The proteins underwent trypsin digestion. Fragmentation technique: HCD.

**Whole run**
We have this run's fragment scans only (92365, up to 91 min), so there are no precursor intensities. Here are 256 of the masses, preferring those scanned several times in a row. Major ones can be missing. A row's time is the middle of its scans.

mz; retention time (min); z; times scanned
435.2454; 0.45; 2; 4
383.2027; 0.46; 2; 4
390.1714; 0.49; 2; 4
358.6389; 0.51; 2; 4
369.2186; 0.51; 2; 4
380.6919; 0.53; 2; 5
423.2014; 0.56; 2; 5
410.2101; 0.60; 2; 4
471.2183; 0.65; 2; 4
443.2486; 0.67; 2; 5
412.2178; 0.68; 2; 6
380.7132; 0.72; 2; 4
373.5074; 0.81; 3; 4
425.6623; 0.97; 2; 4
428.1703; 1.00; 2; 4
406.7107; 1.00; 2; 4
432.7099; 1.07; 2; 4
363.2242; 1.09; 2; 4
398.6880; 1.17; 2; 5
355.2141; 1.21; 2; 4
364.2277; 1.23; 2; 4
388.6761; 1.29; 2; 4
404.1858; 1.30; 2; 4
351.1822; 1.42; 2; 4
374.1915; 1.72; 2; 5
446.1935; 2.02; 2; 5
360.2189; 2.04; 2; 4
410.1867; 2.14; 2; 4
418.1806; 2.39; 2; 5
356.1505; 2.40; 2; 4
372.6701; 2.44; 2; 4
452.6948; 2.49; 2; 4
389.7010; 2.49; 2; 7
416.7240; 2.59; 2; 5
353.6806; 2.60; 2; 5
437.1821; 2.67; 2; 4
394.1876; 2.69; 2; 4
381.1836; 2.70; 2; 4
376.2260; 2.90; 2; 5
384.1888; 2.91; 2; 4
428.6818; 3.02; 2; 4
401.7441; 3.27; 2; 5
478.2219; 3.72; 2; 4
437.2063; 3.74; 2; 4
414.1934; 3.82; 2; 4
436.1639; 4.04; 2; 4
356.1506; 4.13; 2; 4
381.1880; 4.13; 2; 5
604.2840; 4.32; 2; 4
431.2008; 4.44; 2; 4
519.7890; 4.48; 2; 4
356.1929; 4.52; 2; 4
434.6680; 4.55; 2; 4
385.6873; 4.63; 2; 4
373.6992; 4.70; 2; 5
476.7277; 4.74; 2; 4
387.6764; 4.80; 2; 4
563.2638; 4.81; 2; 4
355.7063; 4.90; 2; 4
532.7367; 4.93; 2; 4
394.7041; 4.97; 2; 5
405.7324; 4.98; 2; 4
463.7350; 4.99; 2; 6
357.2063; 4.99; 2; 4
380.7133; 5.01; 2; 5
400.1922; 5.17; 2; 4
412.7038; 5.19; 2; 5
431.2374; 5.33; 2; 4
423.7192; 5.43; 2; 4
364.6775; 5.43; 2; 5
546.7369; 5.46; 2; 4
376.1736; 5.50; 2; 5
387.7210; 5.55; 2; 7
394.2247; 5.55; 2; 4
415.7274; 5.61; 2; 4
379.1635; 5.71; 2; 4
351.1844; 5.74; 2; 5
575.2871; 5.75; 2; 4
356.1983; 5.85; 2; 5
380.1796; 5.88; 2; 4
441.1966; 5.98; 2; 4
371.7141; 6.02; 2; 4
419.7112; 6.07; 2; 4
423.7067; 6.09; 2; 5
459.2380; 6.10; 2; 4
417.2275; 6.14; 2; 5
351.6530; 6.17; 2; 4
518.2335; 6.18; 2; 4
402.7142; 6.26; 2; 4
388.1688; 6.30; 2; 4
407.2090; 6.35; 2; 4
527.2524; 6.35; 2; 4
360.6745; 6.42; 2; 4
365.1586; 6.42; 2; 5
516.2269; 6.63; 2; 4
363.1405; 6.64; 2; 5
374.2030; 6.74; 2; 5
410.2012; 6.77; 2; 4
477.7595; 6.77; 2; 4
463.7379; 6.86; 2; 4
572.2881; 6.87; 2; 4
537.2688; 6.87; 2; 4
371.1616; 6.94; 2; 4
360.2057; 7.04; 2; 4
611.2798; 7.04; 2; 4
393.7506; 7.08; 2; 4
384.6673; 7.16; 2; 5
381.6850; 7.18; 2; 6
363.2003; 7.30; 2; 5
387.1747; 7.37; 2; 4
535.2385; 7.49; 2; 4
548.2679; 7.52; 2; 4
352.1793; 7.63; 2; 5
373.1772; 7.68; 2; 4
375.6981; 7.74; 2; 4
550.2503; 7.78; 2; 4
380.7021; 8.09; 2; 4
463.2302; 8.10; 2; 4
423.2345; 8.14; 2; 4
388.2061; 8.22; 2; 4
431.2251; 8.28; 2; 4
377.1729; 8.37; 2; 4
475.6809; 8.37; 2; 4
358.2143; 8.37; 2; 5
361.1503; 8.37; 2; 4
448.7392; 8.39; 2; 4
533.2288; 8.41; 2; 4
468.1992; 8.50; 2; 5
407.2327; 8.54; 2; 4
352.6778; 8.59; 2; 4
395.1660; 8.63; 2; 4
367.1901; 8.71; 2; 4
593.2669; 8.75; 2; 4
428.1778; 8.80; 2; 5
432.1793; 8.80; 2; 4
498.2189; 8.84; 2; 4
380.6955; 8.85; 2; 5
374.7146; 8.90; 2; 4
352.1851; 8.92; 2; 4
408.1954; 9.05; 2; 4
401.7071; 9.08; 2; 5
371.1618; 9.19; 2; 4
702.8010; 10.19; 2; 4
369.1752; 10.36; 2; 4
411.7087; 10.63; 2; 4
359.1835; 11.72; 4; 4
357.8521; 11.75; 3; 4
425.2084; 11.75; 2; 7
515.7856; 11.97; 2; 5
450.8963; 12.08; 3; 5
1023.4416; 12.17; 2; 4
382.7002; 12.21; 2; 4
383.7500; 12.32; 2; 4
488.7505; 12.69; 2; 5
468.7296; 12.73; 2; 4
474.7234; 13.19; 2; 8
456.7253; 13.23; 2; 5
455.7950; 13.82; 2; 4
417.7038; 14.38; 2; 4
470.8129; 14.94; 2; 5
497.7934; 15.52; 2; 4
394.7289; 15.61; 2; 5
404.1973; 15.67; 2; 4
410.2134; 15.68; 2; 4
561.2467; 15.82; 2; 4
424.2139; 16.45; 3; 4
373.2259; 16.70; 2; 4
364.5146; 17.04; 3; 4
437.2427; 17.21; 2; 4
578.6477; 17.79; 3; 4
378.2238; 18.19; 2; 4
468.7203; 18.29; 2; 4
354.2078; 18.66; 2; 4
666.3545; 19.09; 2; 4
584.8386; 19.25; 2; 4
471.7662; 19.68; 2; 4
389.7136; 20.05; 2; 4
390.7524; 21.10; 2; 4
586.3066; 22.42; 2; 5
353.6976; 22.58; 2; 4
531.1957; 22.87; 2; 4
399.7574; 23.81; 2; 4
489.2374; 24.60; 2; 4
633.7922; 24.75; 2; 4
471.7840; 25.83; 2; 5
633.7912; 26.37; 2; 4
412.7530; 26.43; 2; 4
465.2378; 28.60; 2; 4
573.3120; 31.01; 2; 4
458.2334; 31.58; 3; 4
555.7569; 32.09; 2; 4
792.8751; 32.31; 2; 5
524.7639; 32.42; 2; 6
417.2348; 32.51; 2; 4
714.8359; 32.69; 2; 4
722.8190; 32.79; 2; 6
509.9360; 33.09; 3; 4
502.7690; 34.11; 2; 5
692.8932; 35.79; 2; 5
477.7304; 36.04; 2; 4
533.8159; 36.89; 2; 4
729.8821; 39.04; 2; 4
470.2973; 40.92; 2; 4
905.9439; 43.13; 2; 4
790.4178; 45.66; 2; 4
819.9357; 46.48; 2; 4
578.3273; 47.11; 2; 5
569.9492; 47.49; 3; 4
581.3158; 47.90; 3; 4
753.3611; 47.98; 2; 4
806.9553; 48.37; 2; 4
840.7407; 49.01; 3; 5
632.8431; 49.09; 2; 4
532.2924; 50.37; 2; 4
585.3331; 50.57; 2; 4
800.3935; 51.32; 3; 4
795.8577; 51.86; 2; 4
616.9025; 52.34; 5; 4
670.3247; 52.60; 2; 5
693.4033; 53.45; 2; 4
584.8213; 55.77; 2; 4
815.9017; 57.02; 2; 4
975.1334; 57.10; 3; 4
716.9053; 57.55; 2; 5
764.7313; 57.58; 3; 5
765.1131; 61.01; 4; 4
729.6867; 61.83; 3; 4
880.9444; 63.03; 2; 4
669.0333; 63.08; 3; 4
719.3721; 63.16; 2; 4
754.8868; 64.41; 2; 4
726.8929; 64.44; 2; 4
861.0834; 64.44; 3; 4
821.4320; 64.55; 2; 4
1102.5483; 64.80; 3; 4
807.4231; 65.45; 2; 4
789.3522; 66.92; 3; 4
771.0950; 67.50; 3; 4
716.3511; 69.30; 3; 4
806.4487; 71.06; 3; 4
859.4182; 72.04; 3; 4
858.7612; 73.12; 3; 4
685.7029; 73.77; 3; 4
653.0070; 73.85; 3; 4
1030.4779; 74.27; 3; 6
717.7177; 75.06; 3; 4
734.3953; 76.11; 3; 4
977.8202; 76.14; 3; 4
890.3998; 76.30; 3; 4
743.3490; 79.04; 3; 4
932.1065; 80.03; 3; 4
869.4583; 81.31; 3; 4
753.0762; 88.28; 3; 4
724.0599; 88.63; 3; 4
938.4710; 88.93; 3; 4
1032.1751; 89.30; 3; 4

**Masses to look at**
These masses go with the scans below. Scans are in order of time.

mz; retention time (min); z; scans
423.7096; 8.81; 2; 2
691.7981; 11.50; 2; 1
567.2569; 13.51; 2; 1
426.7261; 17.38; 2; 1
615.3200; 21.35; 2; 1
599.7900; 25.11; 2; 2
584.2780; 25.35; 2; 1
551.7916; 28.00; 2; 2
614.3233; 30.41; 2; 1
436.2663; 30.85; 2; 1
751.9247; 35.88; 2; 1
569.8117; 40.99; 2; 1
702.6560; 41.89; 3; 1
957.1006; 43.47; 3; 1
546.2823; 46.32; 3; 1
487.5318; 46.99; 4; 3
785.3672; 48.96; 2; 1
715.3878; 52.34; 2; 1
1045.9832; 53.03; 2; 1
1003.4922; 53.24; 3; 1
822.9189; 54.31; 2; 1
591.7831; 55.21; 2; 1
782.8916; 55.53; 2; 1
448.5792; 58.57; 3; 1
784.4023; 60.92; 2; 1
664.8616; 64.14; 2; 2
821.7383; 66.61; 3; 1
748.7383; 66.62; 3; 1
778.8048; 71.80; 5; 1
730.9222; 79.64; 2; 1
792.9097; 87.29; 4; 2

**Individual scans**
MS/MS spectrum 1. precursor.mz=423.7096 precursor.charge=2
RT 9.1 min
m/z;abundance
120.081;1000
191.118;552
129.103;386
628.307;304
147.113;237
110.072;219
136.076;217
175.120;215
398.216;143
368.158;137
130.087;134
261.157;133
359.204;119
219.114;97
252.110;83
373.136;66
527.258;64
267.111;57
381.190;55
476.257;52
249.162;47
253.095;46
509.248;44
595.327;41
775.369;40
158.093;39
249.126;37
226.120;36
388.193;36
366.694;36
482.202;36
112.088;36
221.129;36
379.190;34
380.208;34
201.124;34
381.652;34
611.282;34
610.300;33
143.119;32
Peptide candidates:
1. AFTEHNK - 99%
Fragment annotation:
* 147.113 = y1
* 261.157 = y2
* 398.216 = y3
* 527.258 = y4
* 628.307 = y5
* 775.369 = y6
* 388.193 = y6++
* 219.114 = b2
* 129.103 = y1-H2O
* 130.087 = y1-NH3
* 380.208 = y3-H2O
* 381.190 = y3-NH3
* 509.248 = y4-H2O
* 610.300 = y5-H2O
* 611.282 = y5-NH3
* 379.190 = y6-H2O++
* 191.118 = a2
* 221.129 = internal FT-CO
* 249.126 = internal FT
* 252.110 = internal HN
* 267.111 = internal EH
* 368.158 = internal TEH
* 482.202 = internal TEHN
* 110.072 = imm(H)
* 120.081 = imm(F)

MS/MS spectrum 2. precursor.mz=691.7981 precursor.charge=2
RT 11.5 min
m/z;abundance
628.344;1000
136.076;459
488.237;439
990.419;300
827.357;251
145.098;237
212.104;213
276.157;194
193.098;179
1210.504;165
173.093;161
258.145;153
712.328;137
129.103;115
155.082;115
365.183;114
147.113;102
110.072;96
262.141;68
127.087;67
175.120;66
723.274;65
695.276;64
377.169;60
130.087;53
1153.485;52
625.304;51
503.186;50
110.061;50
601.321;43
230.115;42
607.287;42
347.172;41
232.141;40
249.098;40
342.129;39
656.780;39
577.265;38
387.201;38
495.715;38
Peptide candidates:
1. ATGYYDSHPDEK - 99%
Fragment annotation:
* 147.113 = y1
* 276.157 = y2
* 488.237 = y4
* 712.328 = y6
* 827.357 = y7
* 990.419 = y8
* 495.715 = y8++
* 1153.485 = y9
* 1210.504 = y10
* 173.093 = b2
* 230.115 = b3
* 129.103 = y1-H2O
* 130.087 = y1-NH3
* 258.145 = y2-H2O
* 607.287 = y5-H2O
* 155.082 = b2-H2O
* 212.104 = b3-H2O
* 145.098 = a2
* 342.129 = internal PDE
* 110.072 = imm(H)
* 136.076 = imm(Y)

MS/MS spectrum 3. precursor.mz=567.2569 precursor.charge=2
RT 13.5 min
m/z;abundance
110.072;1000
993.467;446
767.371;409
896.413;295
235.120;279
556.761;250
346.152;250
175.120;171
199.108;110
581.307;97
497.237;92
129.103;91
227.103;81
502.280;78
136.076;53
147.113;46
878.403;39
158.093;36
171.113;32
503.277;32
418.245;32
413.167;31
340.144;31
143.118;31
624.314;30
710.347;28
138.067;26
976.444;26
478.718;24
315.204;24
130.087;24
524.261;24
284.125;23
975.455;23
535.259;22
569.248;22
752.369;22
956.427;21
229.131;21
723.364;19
Peptide candidates: no peptide assigned

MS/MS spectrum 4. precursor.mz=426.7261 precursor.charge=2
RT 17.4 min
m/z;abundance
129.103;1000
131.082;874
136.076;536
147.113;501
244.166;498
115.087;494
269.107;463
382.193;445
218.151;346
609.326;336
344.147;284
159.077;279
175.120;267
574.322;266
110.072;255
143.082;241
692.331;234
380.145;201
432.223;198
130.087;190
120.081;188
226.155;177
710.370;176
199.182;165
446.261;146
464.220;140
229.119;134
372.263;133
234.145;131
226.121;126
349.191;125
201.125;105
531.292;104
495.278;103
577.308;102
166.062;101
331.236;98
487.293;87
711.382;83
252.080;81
Peptide candidates:
1. AATYDLAK - 99%
Fragment annotation:
* 147.113 = y1
* 218.151 = y2
* 331.236 = y3
* 446.261 = y4
* 609.326 = y5
* 710.370 = y6
* 143.082 = b2
* 129.103 = y1-H2O
* 130.087 = y1-NH3
* 201.125 = y2-NH3
* 226.121 = b3-H2O
* 115.087 = a2
* 380.145 = internal TYD
* 136.076 = imm(Y)
Likely interfering peptide: SADLDMAK (2+), giving b2 159.077, y3 349.191, y4 464.220, y5 577.308, y6 692.331

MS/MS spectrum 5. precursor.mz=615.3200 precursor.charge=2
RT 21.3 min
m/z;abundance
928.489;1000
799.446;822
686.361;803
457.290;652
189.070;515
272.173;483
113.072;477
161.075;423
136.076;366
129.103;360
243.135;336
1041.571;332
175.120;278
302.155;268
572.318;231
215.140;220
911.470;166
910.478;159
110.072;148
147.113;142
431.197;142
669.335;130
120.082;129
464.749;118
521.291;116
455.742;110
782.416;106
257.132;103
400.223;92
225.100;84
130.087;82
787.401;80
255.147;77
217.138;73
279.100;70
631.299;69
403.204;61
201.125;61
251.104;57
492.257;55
Peptide candidates:
1. GMLELNDGKPR - 75%
2. other - 25%
Fragment annotation:
* 175.120 = y1
* 272.173 = y2
* 457.290 = y4
* 572.318 = y5
* 686.361 = y6
* 799.446 = y7
* 400.223 = y7++
* 928.489 = y8
* 464.749 = y8++
* 1041.571 = y9
* 521.291 = y9++
* 189.070 = b2
* 302.155 = b3
* 431.197 = b4
* 255.147 = y2-NH3
* 669.335 = y6-NH3
* 782.416 = y7-NH3
* 910.478 = y8-H2O
* 911.470 = y8-NH3
* 455.742 = y8-H2O++
* 161.075 = a2
* 403.204 = a4
* 215.140 = internal LE-CO
* 243.135 = internal LE

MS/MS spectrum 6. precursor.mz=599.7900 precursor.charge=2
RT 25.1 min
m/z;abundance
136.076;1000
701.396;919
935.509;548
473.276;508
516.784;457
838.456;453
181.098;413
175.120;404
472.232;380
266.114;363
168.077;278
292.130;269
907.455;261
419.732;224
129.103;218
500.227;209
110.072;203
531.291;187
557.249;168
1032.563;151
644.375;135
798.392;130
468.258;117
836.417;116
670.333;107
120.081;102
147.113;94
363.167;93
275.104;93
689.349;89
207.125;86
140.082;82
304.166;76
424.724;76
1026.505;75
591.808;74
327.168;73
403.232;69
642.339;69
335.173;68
Peptide candidates:
1. YQAFTDPSAAK - 99%
Fragment annotation:
* 147.113 = y1
* 473.276 = y5
* 689.349 = y7
* 836.417 = y8
* 907.455 = y9
* 292.130 = b2
* 363.167 = b3
* 129.103 = y1-H2O
* 275.104 = b2-NH3
* 335.173 = a3
* 327.168 = internal PSAA
* 120.081 = imm(F)
* 136.076 = imm(Y)

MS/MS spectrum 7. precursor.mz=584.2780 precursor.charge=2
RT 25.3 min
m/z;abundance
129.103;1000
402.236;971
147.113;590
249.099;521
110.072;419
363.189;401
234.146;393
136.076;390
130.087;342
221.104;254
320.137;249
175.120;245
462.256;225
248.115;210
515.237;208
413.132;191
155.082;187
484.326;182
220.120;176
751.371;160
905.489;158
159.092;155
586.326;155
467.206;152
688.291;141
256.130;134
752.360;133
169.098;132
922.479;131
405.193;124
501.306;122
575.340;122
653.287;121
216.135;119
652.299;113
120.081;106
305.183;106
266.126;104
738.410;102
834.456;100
Peptide candidates:
1. QADDYLVSEK - 98%
Fragment annotation:
* 147.113 = y1
* 363.189 = y3
* 462.256 = y4
* 575.340 = y5
* 738.410 = y6
* 129.103 = y1-H2O
* 130.087 = y1-NH3
* 413.132 = b4-NH3
* 688.291 = b6-H2O
* 136.076 = imm(Y)

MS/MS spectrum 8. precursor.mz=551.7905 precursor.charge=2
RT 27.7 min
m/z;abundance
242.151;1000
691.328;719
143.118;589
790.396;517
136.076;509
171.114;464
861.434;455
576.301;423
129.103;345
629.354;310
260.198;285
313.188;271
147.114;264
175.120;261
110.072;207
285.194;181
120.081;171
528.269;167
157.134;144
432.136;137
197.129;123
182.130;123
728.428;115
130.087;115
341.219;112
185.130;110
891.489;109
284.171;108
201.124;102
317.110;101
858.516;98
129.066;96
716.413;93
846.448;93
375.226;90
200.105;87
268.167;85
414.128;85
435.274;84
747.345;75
Peptide candidates:
1. AGLAVDGGSDLK - 99%
Fragment annotation:
* 147.114 = y1
* 260.198 = y2
* 375.226 = y3
* 576.301 = y6
* 691.328 = y7
* 790.396 = y8
* 861.434 = y9
* 129.066 = b2
* 242.151 = b3
* 313.188 = b4
* 129.103 = y1-H2O
* 130.087 = y1-NH3
* 285.194 = a4
* 143.118 = internal GL-CO
* 157.134 = internal LA-CO
* 171.114 = internal GL
* 185.130 = internal LA
* 317.110 = internal DGGS
* 341.219 = internal GLAV

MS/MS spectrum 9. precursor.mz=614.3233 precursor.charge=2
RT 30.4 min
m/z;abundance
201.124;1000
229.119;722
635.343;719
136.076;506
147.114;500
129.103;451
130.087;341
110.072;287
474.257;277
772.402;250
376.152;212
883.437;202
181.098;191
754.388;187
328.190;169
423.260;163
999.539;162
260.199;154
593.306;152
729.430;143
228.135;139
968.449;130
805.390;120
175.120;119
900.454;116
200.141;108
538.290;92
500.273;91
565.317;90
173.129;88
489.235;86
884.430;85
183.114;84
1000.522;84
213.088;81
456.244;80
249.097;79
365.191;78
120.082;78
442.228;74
Peptide candidates:
1. DLVQHPDYLK - 99%
Fragment annotation:
* 147.114 = y1
* 260.199 = y2
* 423.260 = y3
* 538.290 = y4
* 635.343 = y5
* 772.402 = y6
* 900.454 = y7
* 999.539 = y8
* 500.273 = y8++
* 229.119 = b2
* 328.190 = b3
* 456.244 = b4
* 593.306 = b5
* 805.390 = b7
* 968.449 = b8
* 129.103 = y1-H2O
* 130.087 = y1-NH3
* 754.388 = y6-H2O
* 883.437 = y7-NH3
* 201.124 = a2
* 200.141 = internal VQ-CO
* 213.088 = internal PD
* 228.135 = internal VQ
* 376.152 = internal PDY
* 489.235 = internal PDYL
* 110.072 = imm(H)
* 136.076 = imm(Y)

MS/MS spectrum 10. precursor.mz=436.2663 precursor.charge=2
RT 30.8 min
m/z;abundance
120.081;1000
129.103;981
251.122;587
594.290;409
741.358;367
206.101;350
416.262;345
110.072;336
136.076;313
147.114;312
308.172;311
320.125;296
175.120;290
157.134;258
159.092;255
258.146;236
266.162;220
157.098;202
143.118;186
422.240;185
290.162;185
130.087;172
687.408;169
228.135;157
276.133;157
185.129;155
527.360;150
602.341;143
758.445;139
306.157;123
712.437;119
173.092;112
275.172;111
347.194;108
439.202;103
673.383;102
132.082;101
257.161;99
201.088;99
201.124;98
Peptide candidates: unassigned

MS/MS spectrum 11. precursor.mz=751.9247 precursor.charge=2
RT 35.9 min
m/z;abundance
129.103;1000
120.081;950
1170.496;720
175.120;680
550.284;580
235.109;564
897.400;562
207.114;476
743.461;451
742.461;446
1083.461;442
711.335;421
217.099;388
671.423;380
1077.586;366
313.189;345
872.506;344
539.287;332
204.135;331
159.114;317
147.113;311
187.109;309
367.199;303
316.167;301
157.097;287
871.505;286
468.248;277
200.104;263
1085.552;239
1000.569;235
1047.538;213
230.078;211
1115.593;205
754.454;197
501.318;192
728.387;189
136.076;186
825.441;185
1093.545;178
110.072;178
Peptide candidates:
1. QALISLSDKTDLAK - 90%
Fragment annotation:
* 147.113 = y1
* 1077.586 = y10
* 200.104 = b2
* 313.189 = b3
* 129.103 = y1-H2O
Likely interfering peptide: FSVSGEGEGDATYGK (2+), giving y2 204.135, b2 235.109, y3 367.199, y4 468.248, y5 539.287, y7 711.335, y9 897.400, y11 1083.461, y12 1170.496

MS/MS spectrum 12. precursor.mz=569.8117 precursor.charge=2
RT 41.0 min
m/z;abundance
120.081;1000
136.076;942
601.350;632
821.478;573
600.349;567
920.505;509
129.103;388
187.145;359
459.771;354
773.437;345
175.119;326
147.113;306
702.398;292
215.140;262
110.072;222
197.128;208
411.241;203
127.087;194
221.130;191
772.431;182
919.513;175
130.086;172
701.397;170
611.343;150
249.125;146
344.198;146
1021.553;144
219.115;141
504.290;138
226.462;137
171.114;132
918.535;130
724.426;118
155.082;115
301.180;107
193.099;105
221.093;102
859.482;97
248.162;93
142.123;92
Peptide candidates:
1. YGPPLYSLTK - 99%
Fragment annotation:
* 147.113 = y1
* 248.162 = y2
* 611.343 = y5
* 724.426 = y6
* 821.478 = y7
* 411.241 = y7++
* 918.535 = y8
* 459.771 = y8++
* 221.093 = b2
* 129.103 = y1-H2O
* 130.086 = y1-NH3
* 193.099 = a2
* 136.076 = imm(Y)

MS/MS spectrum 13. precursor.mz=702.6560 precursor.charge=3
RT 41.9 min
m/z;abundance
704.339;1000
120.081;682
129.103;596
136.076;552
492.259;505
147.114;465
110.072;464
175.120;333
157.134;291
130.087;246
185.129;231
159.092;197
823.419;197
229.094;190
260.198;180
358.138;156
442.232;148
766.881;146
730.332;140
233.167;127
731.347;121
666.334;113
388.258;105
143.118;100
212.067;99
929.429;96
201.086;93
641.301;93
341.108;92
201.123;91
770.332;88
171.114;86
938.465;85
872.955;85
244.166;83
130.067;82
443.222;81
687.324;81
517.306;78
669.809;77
Peptide candidates:
1. LAEQAERYEEM(ox)VSFMEK - 85%
2. other - 15%
Fragment annotation:
* 147.114 = y1
* 641.301 = y5
* 185.129 = b2
* 442.232 = b4
* 129.103 = y1-H2O
* 130.087 = y1-NH3
* 130.067 = y2-NH3++
* 157.134 = a2
* 120.081 = imm(F)
* 136.076 = imm(Y)

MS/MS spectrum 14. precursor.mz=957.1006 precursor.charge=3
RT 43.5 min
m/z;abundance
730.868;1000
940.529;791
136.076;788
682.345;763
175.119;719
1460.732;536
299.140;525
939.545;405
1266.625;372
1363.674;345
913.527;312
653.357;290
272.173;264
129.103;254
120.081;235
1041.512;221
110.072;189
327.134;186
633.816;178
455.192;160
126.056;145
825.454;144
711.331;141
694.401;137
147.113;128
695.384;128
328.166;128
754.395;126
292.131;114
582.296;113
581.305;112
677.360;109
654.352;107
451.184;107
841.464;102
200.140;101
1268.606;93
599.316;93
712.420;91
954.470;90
Peptide candidates:
1. YYQAGSSEMFGSTPPPQSEATPFHPR - 90%
Fragment annotation:
* 175.119 = y1
* 272.173 = y2
* 653.357 = y5
* 754.395 = y6
* 1041.512 = y9
* 1266.625 = y11
* 633.816 = y11++
* 1363.674 = y12
* 682.345 = y12++
* 1460.732 = y13
* 730.868 = y13++
* 327.134 = b2
* 455.192 = b3
* 299.140 = a2
* 292.131 = internal YQ
* 110.072 = imm(H)
* 120.081 = imm(F)
* 136.076 = imm(Y)

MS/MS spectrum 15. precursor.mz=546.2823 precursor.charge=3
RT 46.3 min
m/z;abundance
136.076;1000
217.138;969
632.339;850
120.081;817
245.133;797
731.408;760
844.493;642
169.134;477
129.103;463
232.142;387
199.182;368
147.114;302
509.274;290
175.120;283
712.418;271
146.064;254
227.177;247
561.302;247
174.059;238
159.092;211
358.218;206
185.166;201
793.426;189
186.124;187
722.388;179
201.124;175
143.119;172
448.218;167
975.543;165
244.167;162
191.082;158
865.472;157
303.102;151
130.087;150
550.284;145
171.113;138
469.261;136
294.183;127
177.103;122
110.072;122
Peptide candidates:
1. LGFSEVEYPWGKPK - 90%
Fragment annotation:
* 147.114 = y1
* 244.167 = y2
* 712.418 = y6
* 171.113 = b2
* 129.103 = y1-H2O
* 130.087 = y1-NH3
* 143.119 = a2
* 120.081 = imm(F)
* 136.076 = imm(Y)
* 159.092 = imm(W)

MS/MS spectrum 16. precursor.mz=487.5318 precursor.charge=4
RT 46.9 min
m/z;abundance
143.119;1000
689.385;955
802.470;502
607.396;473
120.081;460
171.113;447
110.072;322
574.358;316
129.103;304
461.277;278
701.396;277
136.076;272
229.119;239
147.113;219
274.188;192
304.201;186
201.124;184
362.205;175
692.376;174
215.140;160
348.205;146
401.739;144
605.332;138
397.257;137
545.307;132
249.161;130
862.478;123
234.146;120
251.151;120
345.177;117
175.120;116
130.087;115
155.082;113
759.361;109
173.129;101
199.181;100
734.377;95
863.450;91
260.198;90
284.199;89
Peptide candidates:
1. QTVGDKFPPGLTVPLHLK - 60%
2. other - 40%
Fragment annotation:
* 147.113 = y1
* 260.198 = y2
* 397.257 = y3
* 607.396 = y5
* 304.201 = y5++
* 129.103 = y1-H2O
* 130.087 = y1-NH3
* 348.205 = internal PLH
* 110.072 = imm(H)
* 120.081 = imm(F)
Likely interfering peptide: GLIDLVQSK (2+), giving b2 171.113, y2 234.146, b3 284.199, y3 362.205, y4 461.277, y5 574.358, y6 689.385, y7 802.470

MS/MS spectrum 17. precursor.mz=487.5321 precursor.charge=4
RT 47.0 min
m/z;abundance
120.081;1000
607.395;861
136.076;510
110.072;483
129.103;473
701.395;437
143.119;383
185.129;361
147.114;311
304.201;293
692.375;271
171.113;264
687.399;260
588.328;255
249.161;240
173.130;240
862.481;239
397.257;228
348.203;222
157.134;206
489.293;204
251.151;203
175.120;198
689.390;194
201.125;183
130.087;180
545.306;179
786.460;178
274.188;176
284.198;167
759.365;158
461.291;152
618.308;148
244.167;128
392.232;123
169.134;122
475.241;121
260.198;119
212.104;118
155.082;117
Peptide candidates:
1. QTVGDKFPPGLTVPLHLK - 60%
2. other - 40%
Fragment annotation:
* 147.114 = y1
* 260.198 = y2
* 397.257 = y3
* 607.395 = y5
* 304.201 = y5++
* 129.103 = y1-H2O
* 130.087 = y1-NH3
* 212.104 = b2-H2O
* 759.365 = b7-NH3
* 348.203 = internal PLH
* 461.291 = internal PLHL
* 110.072 = imm(H)
* 120.081 = imm(F)

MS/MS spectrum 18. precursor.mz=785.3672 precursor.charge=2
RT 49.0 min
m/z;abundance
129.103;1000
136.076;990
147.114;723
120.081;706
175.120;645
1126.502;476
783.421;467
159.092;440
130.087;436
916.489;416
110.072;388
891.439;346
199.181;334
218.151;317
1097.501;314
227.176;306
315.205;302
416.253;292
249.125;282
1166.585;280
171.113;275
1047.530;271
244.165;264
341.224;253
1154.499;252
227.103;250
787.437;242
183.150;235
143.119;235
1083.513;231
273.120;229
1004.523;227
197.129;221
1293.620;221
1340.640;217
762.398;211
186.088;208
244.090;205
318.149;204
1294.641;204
Peptide candidates:
1. EFSSDIEMANSALR - 90%
Fragment annotation:
* 175.120 = y1
* 762.398 = y7
* 891.439 = y8
* 1004.523 = y9
* 1293.620 = y12
* 249.125 = a2
* 120.081 = imm(F)

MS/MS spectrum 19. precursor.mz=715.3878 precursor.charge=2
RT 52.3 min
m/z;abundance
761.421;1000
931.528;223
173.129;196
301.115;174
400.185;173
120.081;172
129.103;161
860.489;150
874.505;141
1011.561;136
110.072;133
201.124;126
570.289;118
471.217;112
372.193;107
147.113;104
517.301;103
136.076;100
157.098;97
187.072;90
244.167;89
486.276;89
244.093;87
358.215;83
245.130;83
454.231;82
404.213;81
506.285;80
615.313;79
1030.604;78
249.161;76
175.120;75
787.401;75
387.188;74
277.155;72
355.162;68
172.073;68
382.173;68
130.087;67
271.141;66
Peptide candidates: no peptide assigned

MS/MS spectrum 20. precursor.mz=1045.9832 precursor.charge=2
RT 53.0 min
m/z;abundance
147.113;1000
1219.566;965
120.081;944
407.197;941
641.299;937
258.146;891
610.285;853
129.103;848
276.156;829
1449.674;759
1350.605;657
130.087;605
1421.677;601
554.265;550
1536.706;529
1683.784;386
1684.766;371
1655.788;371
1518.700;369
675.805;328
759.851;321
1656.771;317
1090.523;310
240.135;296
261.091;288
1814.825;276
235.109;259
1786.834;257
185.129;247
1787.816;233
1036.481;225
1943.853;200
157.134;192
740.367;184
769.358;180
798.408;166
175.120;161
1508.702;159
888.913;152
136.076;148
Peptide candidates:
1. LAEQAERYEEMVSFMEK as its M+1 isotope - 99%
Fragment annotation:
* 147.113 = y1
* 276.156 = y2
* 407.197 = y3
* 554.265 = y4
* 641.299 = y5
* 740.367 = y6
* 185.129 = b2
* 798.408 = b7
* 1090.523 = b9
* 1219.566 = b10
* 610.285 = b10++
* 1350.605 = b11
* 675.805 = b11++
* 1449.674 = b12
* 1536.706 = b13
* 1683.784 = b14
* 1814.825 = b15
* 1943.853 = b16
* 129.103 = y1-H2O
* 130.087 = y1-NH3
* 258.146 = y2-H2O
* 1518.700 = b13-H2O
* 759.851 = b13-H2O++
* 157.134 = a2
* 1421.677 = a12
* 1508.702 = a13
* 1655.788 = a14
* 1036.481 = prec-H2O++
* 235.109 = internal SF
* 261.091 = internal EM
* 120.081 = imm(F)
* 136.076 = imm(Y)

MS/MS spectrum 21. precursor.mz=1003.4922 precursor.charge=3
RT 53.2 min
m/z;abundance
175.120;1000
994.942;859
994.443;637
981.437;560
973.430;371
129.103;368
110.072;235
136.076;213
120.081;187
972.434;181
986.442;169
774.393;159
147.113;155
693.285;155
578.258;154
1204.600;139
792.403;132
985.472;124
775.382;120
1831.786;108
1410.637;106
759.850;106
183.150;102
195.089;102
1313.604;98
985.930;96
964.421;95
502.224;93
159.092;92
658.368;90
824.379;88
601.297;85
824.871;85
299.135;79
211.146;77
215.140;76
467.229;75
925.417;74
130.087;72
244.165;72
Peptide candidates:
1. SQTANVGGSSYTVVDHTYDAVVVGAGGAGLR - 55%
2. other - 45%
Fragment annotation:
* 175.120 = y1
* 658.368 = y8
* 1204.600 = y25++
* 502.224 = b5
* 601.297 = b6
* 299.135 = b3-H2O
* 925.417 = b18-H2O++
* 110.072 = imm(H)
* 136.076 = imm(Y)

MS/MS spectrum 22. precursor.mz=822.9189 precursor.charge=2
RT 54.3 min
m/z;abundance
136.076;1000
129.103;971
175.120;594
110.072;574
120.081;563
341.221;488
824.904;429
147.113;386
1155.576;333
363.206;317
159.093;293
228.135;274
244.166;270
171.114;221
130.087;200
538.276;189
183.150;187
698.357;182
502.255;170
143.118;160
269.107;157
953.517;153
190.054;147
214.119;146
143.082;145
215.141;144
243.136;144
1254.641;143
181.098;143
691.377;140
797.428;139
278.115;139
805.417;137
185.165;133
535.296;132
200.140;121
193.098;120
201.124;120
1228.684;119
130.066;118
Peptide candidates:
1. LGGYVSDGVVYGSLMK - 99%
Fragment annotation:
* 147.113 = y1
* 535.296 = y5
* 698.357 = y6
* 797.428 = y7
* 953.517 = y9
* 1155.576 = y11
* 1254.641 = y12
* 171.114 = b2
* 228.135 = b3
* 129.103 = y1-H2O
* 130.087 = y1-NH3
* 143.118 = a2
* 200.140 = a3
* 278.115 = internal GGY
* 136.076 = imm(Y)

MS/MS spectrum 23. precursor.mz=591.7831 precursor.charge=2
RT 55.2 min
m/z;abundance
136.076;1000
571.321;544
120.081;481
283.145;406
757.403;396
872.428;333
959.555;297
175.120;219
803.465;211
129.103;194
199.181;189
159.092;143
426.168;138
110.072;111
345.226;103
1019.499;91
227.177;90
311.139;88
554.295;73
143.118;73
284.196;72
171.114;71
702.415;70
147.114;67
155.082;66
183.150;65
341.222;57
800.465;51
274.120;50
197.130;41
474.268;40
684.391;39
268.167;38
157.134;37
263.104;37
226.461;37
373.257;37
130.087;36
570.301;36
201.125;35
Peptide candidates:
1. YFDWPEGLR - 99%
Fragment annotation:
* 175.120 = y1
* 345.226 = y3
* 474.268 = y4
* 571.321 = y5
* 757.403 = y6
* 872.428 = y7
* 1019.499 = y8
* 311.139 = b2
* 426.168 = b3
* 554.295 = y5-NH3
* 283.145 = a2
* 143.118 = internal GL-CO
* 171.114 = internal GL
* 263.104 = internal FD
* 120.081 = imm(F)
* 136.076 = imm(Y)
* 159.092 = imm(W)

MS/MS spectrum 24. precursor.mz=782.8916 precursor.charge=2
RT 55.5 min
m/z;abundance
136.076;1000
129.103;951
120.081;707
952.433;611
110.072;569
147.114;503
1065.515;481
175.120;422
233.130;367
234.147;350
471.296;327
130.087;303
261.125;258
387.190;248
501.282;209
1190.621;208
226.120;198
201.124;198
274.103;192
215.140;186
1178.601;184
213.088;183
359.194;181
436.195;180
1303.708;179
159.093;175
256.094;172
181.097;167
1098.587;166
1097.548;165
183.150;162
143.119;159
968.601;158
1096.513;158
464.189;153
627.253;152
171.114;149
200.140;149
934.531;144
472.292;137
Peptide candidates:
1. GTDIILGGNAEFMAR - 90%
Fragment annotation:
* 175.120 = y1
* 952.433 = y9
* 1065.515 = y10
* 1178.601 = y11
* 274.103 = b3
* 387.190 = b4
* 256.094 = b3-H2O
* 359.194 = a4
* 120.081 = imm(F)

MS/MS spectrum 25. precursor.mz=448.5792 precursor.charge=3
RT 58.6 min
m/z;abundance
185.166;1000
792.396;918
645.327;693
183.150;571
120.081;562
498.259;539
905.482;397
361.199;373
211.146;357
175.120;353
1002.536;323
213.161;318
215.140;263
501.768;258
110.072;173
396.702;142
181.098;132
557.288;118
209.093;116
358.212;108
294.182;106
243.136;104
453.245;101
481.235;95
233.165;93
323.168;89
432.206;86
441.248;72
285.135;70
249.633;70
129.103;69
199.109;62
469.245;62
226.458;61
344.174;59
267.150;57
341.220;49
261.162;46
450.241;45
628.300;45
Peptide candidates:
1. VLEPLFFHWR - 99%
Fragment annotation:
* 175.120 = y1
* 361.199 = y2
* 498.259 = y3
* 249.633 = y3++
* 645.327 = y4
* 323.168 = y4++
* 792.396 = y5
* 396.702 = y5++
* 905.482 = y6
* 453.245 = y6++
* 1002.536 = y7
* 501.768 = y7++
* 213.161 = b2
* 344.174 = y2-NH3
* 481.235 = y3-NH3
* 628.300 = y4-NH3
* 557.288 = y8-H2O++
* 185.166 = a2
* 183.150 = internal PL-CO
* 211.146 = internal PL
* 215.140 = internal LE-CO
* 233.165 = internal LF-CO
* 243.136 = internal LE
* 261.162 = internal LF
* 285.135 = internal FH
* 358.212 = internal PLF
* 432.206 = internal FFH
* 110.072 = imm(H)
* 120.081 = imm(F)

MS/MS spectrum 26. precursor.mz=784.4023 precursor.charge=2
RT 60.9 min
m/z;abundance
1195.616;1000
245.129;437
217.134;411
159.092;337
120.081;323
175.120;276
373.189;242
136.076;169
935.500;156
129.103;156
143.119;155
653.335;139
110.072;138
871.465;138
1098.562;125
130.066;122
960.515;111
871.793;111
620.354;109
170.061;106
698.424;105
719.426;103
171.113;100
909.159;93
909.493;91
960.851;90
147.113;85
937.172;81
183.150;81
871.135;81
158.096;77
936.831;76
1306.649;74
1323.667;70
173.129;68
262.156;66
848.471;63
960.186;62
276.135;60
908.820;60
Peptide candidates:
1. PFQPYSEVFGLQR - 50%
2. PFQPYSEVFGIQR - 50%
Mass alone cannot separate the I and L versions.
Fragment annotation (best match):
* 175.120 = y1
* 620.354 = y5
* 719.426 = y6
* 848.471 = y7
* 935.500 = y8
* 1098.562 = y9
* 1195.616 = y10
* 1323.667 = y11
* 245.129 = b2
* 373.189 = b3
* 1306.649 = y11-NH3
* 653.335 = y11-H2O++
* 217.134 = a2
* 143.119 = internal GL-CO
* 171.113 = internal GL
* 276.135 = internal FQ
* 120.081 = imm(F)
* 136.076 = imm(Y)

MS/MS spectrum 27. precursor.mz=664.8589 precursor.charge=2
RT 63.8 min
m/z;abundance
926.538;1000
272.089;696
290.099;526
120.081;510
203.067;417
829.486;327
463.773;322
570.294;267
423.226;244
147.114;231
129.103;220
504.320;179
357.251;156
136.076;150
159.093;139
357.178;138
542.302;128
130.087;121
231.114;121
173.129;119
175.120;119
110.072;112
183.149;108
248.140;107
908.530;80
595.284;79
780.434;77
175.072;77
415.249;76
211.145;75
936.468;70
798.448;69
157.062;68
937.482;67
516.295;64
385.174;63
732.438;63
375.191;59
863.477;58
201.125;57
Peptide candidates:
1. SDSLPPLDFPLK - 99%
Fragment annotation:
* 147.114 = y1
* 357.251 = y3
* 504.320 = y4
* 732.438 = y6
* 829.486 = y7
* 415.249 = y7++
* 926.538 = y8
* 463.773 = y8++
* 203.067 = b2
* 290.099 = b3
* 129.103 = y1-H2O
* 130.087 = y1-NH3
* 908.530 = y8-H2O
* 272.089 = b3-H2O
* 385.174 = b4-H2O
* 175.072 = a2
* 173.129 = internal SL-CO
* 183.149 = internal LP-CO
* 201.125 = internal SL
* 211.145 = internal LP
* 423.226 = internal PPLD
* 570.294 = internal PPLDF
* 120.081 = imm(F)

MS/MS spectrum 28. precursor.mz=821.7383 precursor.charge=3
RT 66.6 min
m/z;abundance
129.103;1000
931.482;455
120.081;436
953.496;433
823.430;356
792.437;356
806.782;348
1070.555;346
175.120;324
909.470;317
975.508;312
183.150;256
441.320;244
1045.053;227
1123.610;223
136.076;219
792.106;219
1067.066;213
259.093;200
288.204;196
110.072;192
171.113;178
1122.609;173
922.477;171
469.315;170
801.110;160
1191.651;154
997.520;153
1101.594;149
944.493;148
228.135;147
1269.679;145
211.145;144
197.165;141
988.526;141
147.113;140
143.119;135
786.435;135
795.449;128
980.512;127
Peptide candidates:
1. EEVGEENFFLFGAQAHEIAGLR - 90%
Fragment annotation:
* 175.120 = y1
* 288.204 = y2
* 795.449 = y7
* 1122.609 = y11
* 1269.679 = y12
* 259.093 = b2
* 110.072 = imm(H)
* 120.081 = imm(F)
* 1123.610 = y11 isotope

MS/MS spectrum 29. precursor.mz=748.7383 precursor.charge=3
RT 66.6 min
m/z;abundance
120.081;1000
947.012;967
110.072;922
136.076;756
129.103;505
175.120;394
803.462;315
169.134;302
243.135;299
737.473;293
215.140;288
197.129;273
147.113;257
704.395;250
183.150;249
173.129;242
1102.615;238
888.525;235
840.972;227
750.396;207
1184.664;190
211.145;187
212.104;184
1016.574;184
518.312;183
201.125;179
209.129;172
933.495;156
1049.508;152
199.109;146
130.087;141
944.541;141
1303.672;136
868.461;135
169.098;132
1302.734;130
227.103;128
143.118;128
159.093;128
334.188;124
Peptide candidates: unidentified

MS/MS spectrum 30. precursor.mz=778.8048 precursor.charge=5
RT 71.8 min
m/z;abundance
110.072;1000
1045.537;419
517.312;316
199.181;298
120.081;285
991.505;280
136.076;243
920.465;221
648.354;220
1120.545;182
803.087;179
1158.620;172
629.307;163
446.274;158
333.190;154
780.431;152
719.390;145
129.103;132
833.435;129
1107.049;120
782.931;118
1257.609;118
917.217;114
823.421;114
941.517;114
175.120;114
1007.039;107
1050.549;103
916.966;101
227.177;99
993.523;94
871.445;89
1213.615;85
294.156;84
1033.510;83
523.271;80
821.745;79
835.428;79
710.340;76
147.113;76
Peptide candidates:
1. LIYRPDTGEILGVHIFGMHAADLIHEASNAMALGTR - 99%
Fragment annotation:
* 175.120 = y1
* 333.190 = y3
* 446.274 = y4
* 517.312 = y5
* 648.354 = y6
* 719.390 = y7
* 833.435 = y8
* 920.465 = y9
* 991.505 = y10
* 1120.545 = y11
* 1257.609 = y12
* 629.307 = y12++
* 835.428 = y16++
* 1033.510 = y20++
* 1107.049 = y21++
* 821.745 = y23+++
* 227.177 = b2
* 1045.537 = b9
* 523.271 = b9++
* 1158.620 = b10
* 782.931 = b14++
* 941.517 = b17++
* 1007.039 = b18++
* 803.087 = b22+++
* 199.181 = a2
* 294.156 = internal GVH
* 110.072 = imm(H)
* 120.081 = imm(F)
* 136.076 = imm(Y)

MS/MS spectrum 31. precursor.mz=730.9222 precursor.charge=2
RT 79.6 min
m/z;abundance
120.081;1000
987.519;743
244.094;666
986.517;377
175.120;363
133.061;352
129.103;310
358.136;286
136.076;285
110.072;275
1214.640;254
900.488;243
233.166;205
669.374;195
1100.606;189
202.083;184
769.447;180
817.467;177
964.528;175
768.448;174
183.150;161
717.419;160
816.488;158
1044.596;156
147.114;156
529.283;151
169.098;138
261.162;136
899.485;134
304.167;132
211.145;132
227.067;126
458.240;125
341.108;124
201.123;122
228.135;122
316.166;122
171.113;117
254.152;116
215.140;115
Peptide candidates:
1. VGFLDLVAGESLIK - 90%
Fragment annotation:
* 147.114 = y1
* 717.419 = y7
* 816.488 = y8
* 1044.596 = y10
* 304.167 = b3
* 129.103 = a2
* 228.135 = internal VAG
* 120.081 = imm(F)

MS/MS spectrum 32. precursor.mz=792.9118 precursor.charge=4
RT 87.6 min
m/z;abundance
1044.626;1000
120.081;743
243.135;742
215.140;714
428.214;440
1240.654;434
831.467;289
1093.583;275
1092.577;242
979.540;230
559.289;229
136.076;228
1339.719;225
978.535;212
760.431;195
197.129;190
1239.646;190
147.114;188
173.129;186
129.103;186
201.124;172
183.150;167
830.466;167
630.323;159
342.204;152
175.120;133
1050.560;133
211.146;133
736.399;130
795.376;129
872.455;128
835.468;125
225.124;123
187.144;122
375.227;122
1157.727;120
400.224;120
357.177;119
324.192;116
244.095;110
Peptide candidates:
1. TLTEALNSGQEATAQEALELLIELAGTEPR - 60%
2. other - 40%
Fragment annotation:
* 175.120 = y1
* 559.289 = y5
* 630.323 = y6
* 872.455 = y8
* 215.140 = b2
* 428.214 = y8-NH3++
* 197.129 = b2-H2O
* 187.144 = a2

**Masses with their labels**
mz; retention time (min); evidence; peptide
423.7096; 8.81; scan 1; AFTEHNK
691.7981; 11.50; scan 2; ATGYYDSHPDEK
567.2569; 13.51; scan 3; no label
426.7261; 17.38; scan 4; AATYDLAK
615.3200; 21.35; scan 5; GMLELNDGKPR (uncertain)
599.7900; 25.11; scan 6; YQAFTDPSAAK
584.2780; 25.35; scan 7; QADDYLVSEK
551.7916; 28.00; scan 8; AGLAVDGGSDLK
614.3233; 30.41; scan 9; DLVQHPDYLK
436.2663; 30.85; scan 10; no label
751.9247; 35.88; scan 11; QALISLSDKTDLAK
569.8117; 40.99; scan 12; YGPPLYSLTK
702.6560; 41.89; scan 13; LAEQAERYEEM(ox)VSFMEK
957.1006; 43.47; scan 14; YYQAGSSEMFGSTPPPQSEATPFHPR
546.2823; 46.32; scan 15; LGFSEVEYPWGKPK
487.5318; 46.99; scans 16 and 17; QTVGDKFPPGLTVPLHLK (uncertain)
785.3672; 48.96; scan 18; EFSSDIEMANSALR
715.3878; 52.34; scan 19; no label
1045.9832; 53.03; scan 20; LAEQAERYEEMVSFMEK as its M+1 isotope
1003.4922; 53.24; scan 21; SQTANVGGSSYTVVDHTYDAVVVGAGGAGLR (uncertain)
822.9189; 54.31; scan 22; LGGYVSDGVVYGSLMK
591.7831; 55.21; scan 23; YFDWPEGLR
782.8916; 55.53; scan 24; GTDIILGGNAEFMAR
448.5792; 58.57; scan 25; VLEPLFFHWR
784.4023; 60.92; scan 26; PFQPYSEVFGLQR (I or L uncertain)
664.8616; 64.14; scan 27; SDSLPPLDFPLK
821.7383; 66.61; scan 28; EEVGEENFFLFGAQAHEIAGLR
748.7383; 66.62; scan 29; no label
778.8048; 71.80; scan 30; LIYRPDTGEILGVHIFGMHAADLIHEASNAMALGTR
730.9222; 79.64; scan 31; VGFLDLVAGESLIK
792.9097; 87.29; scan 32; TLTEALNSGQEATAQEALELLIELAGTEPR (uncertain)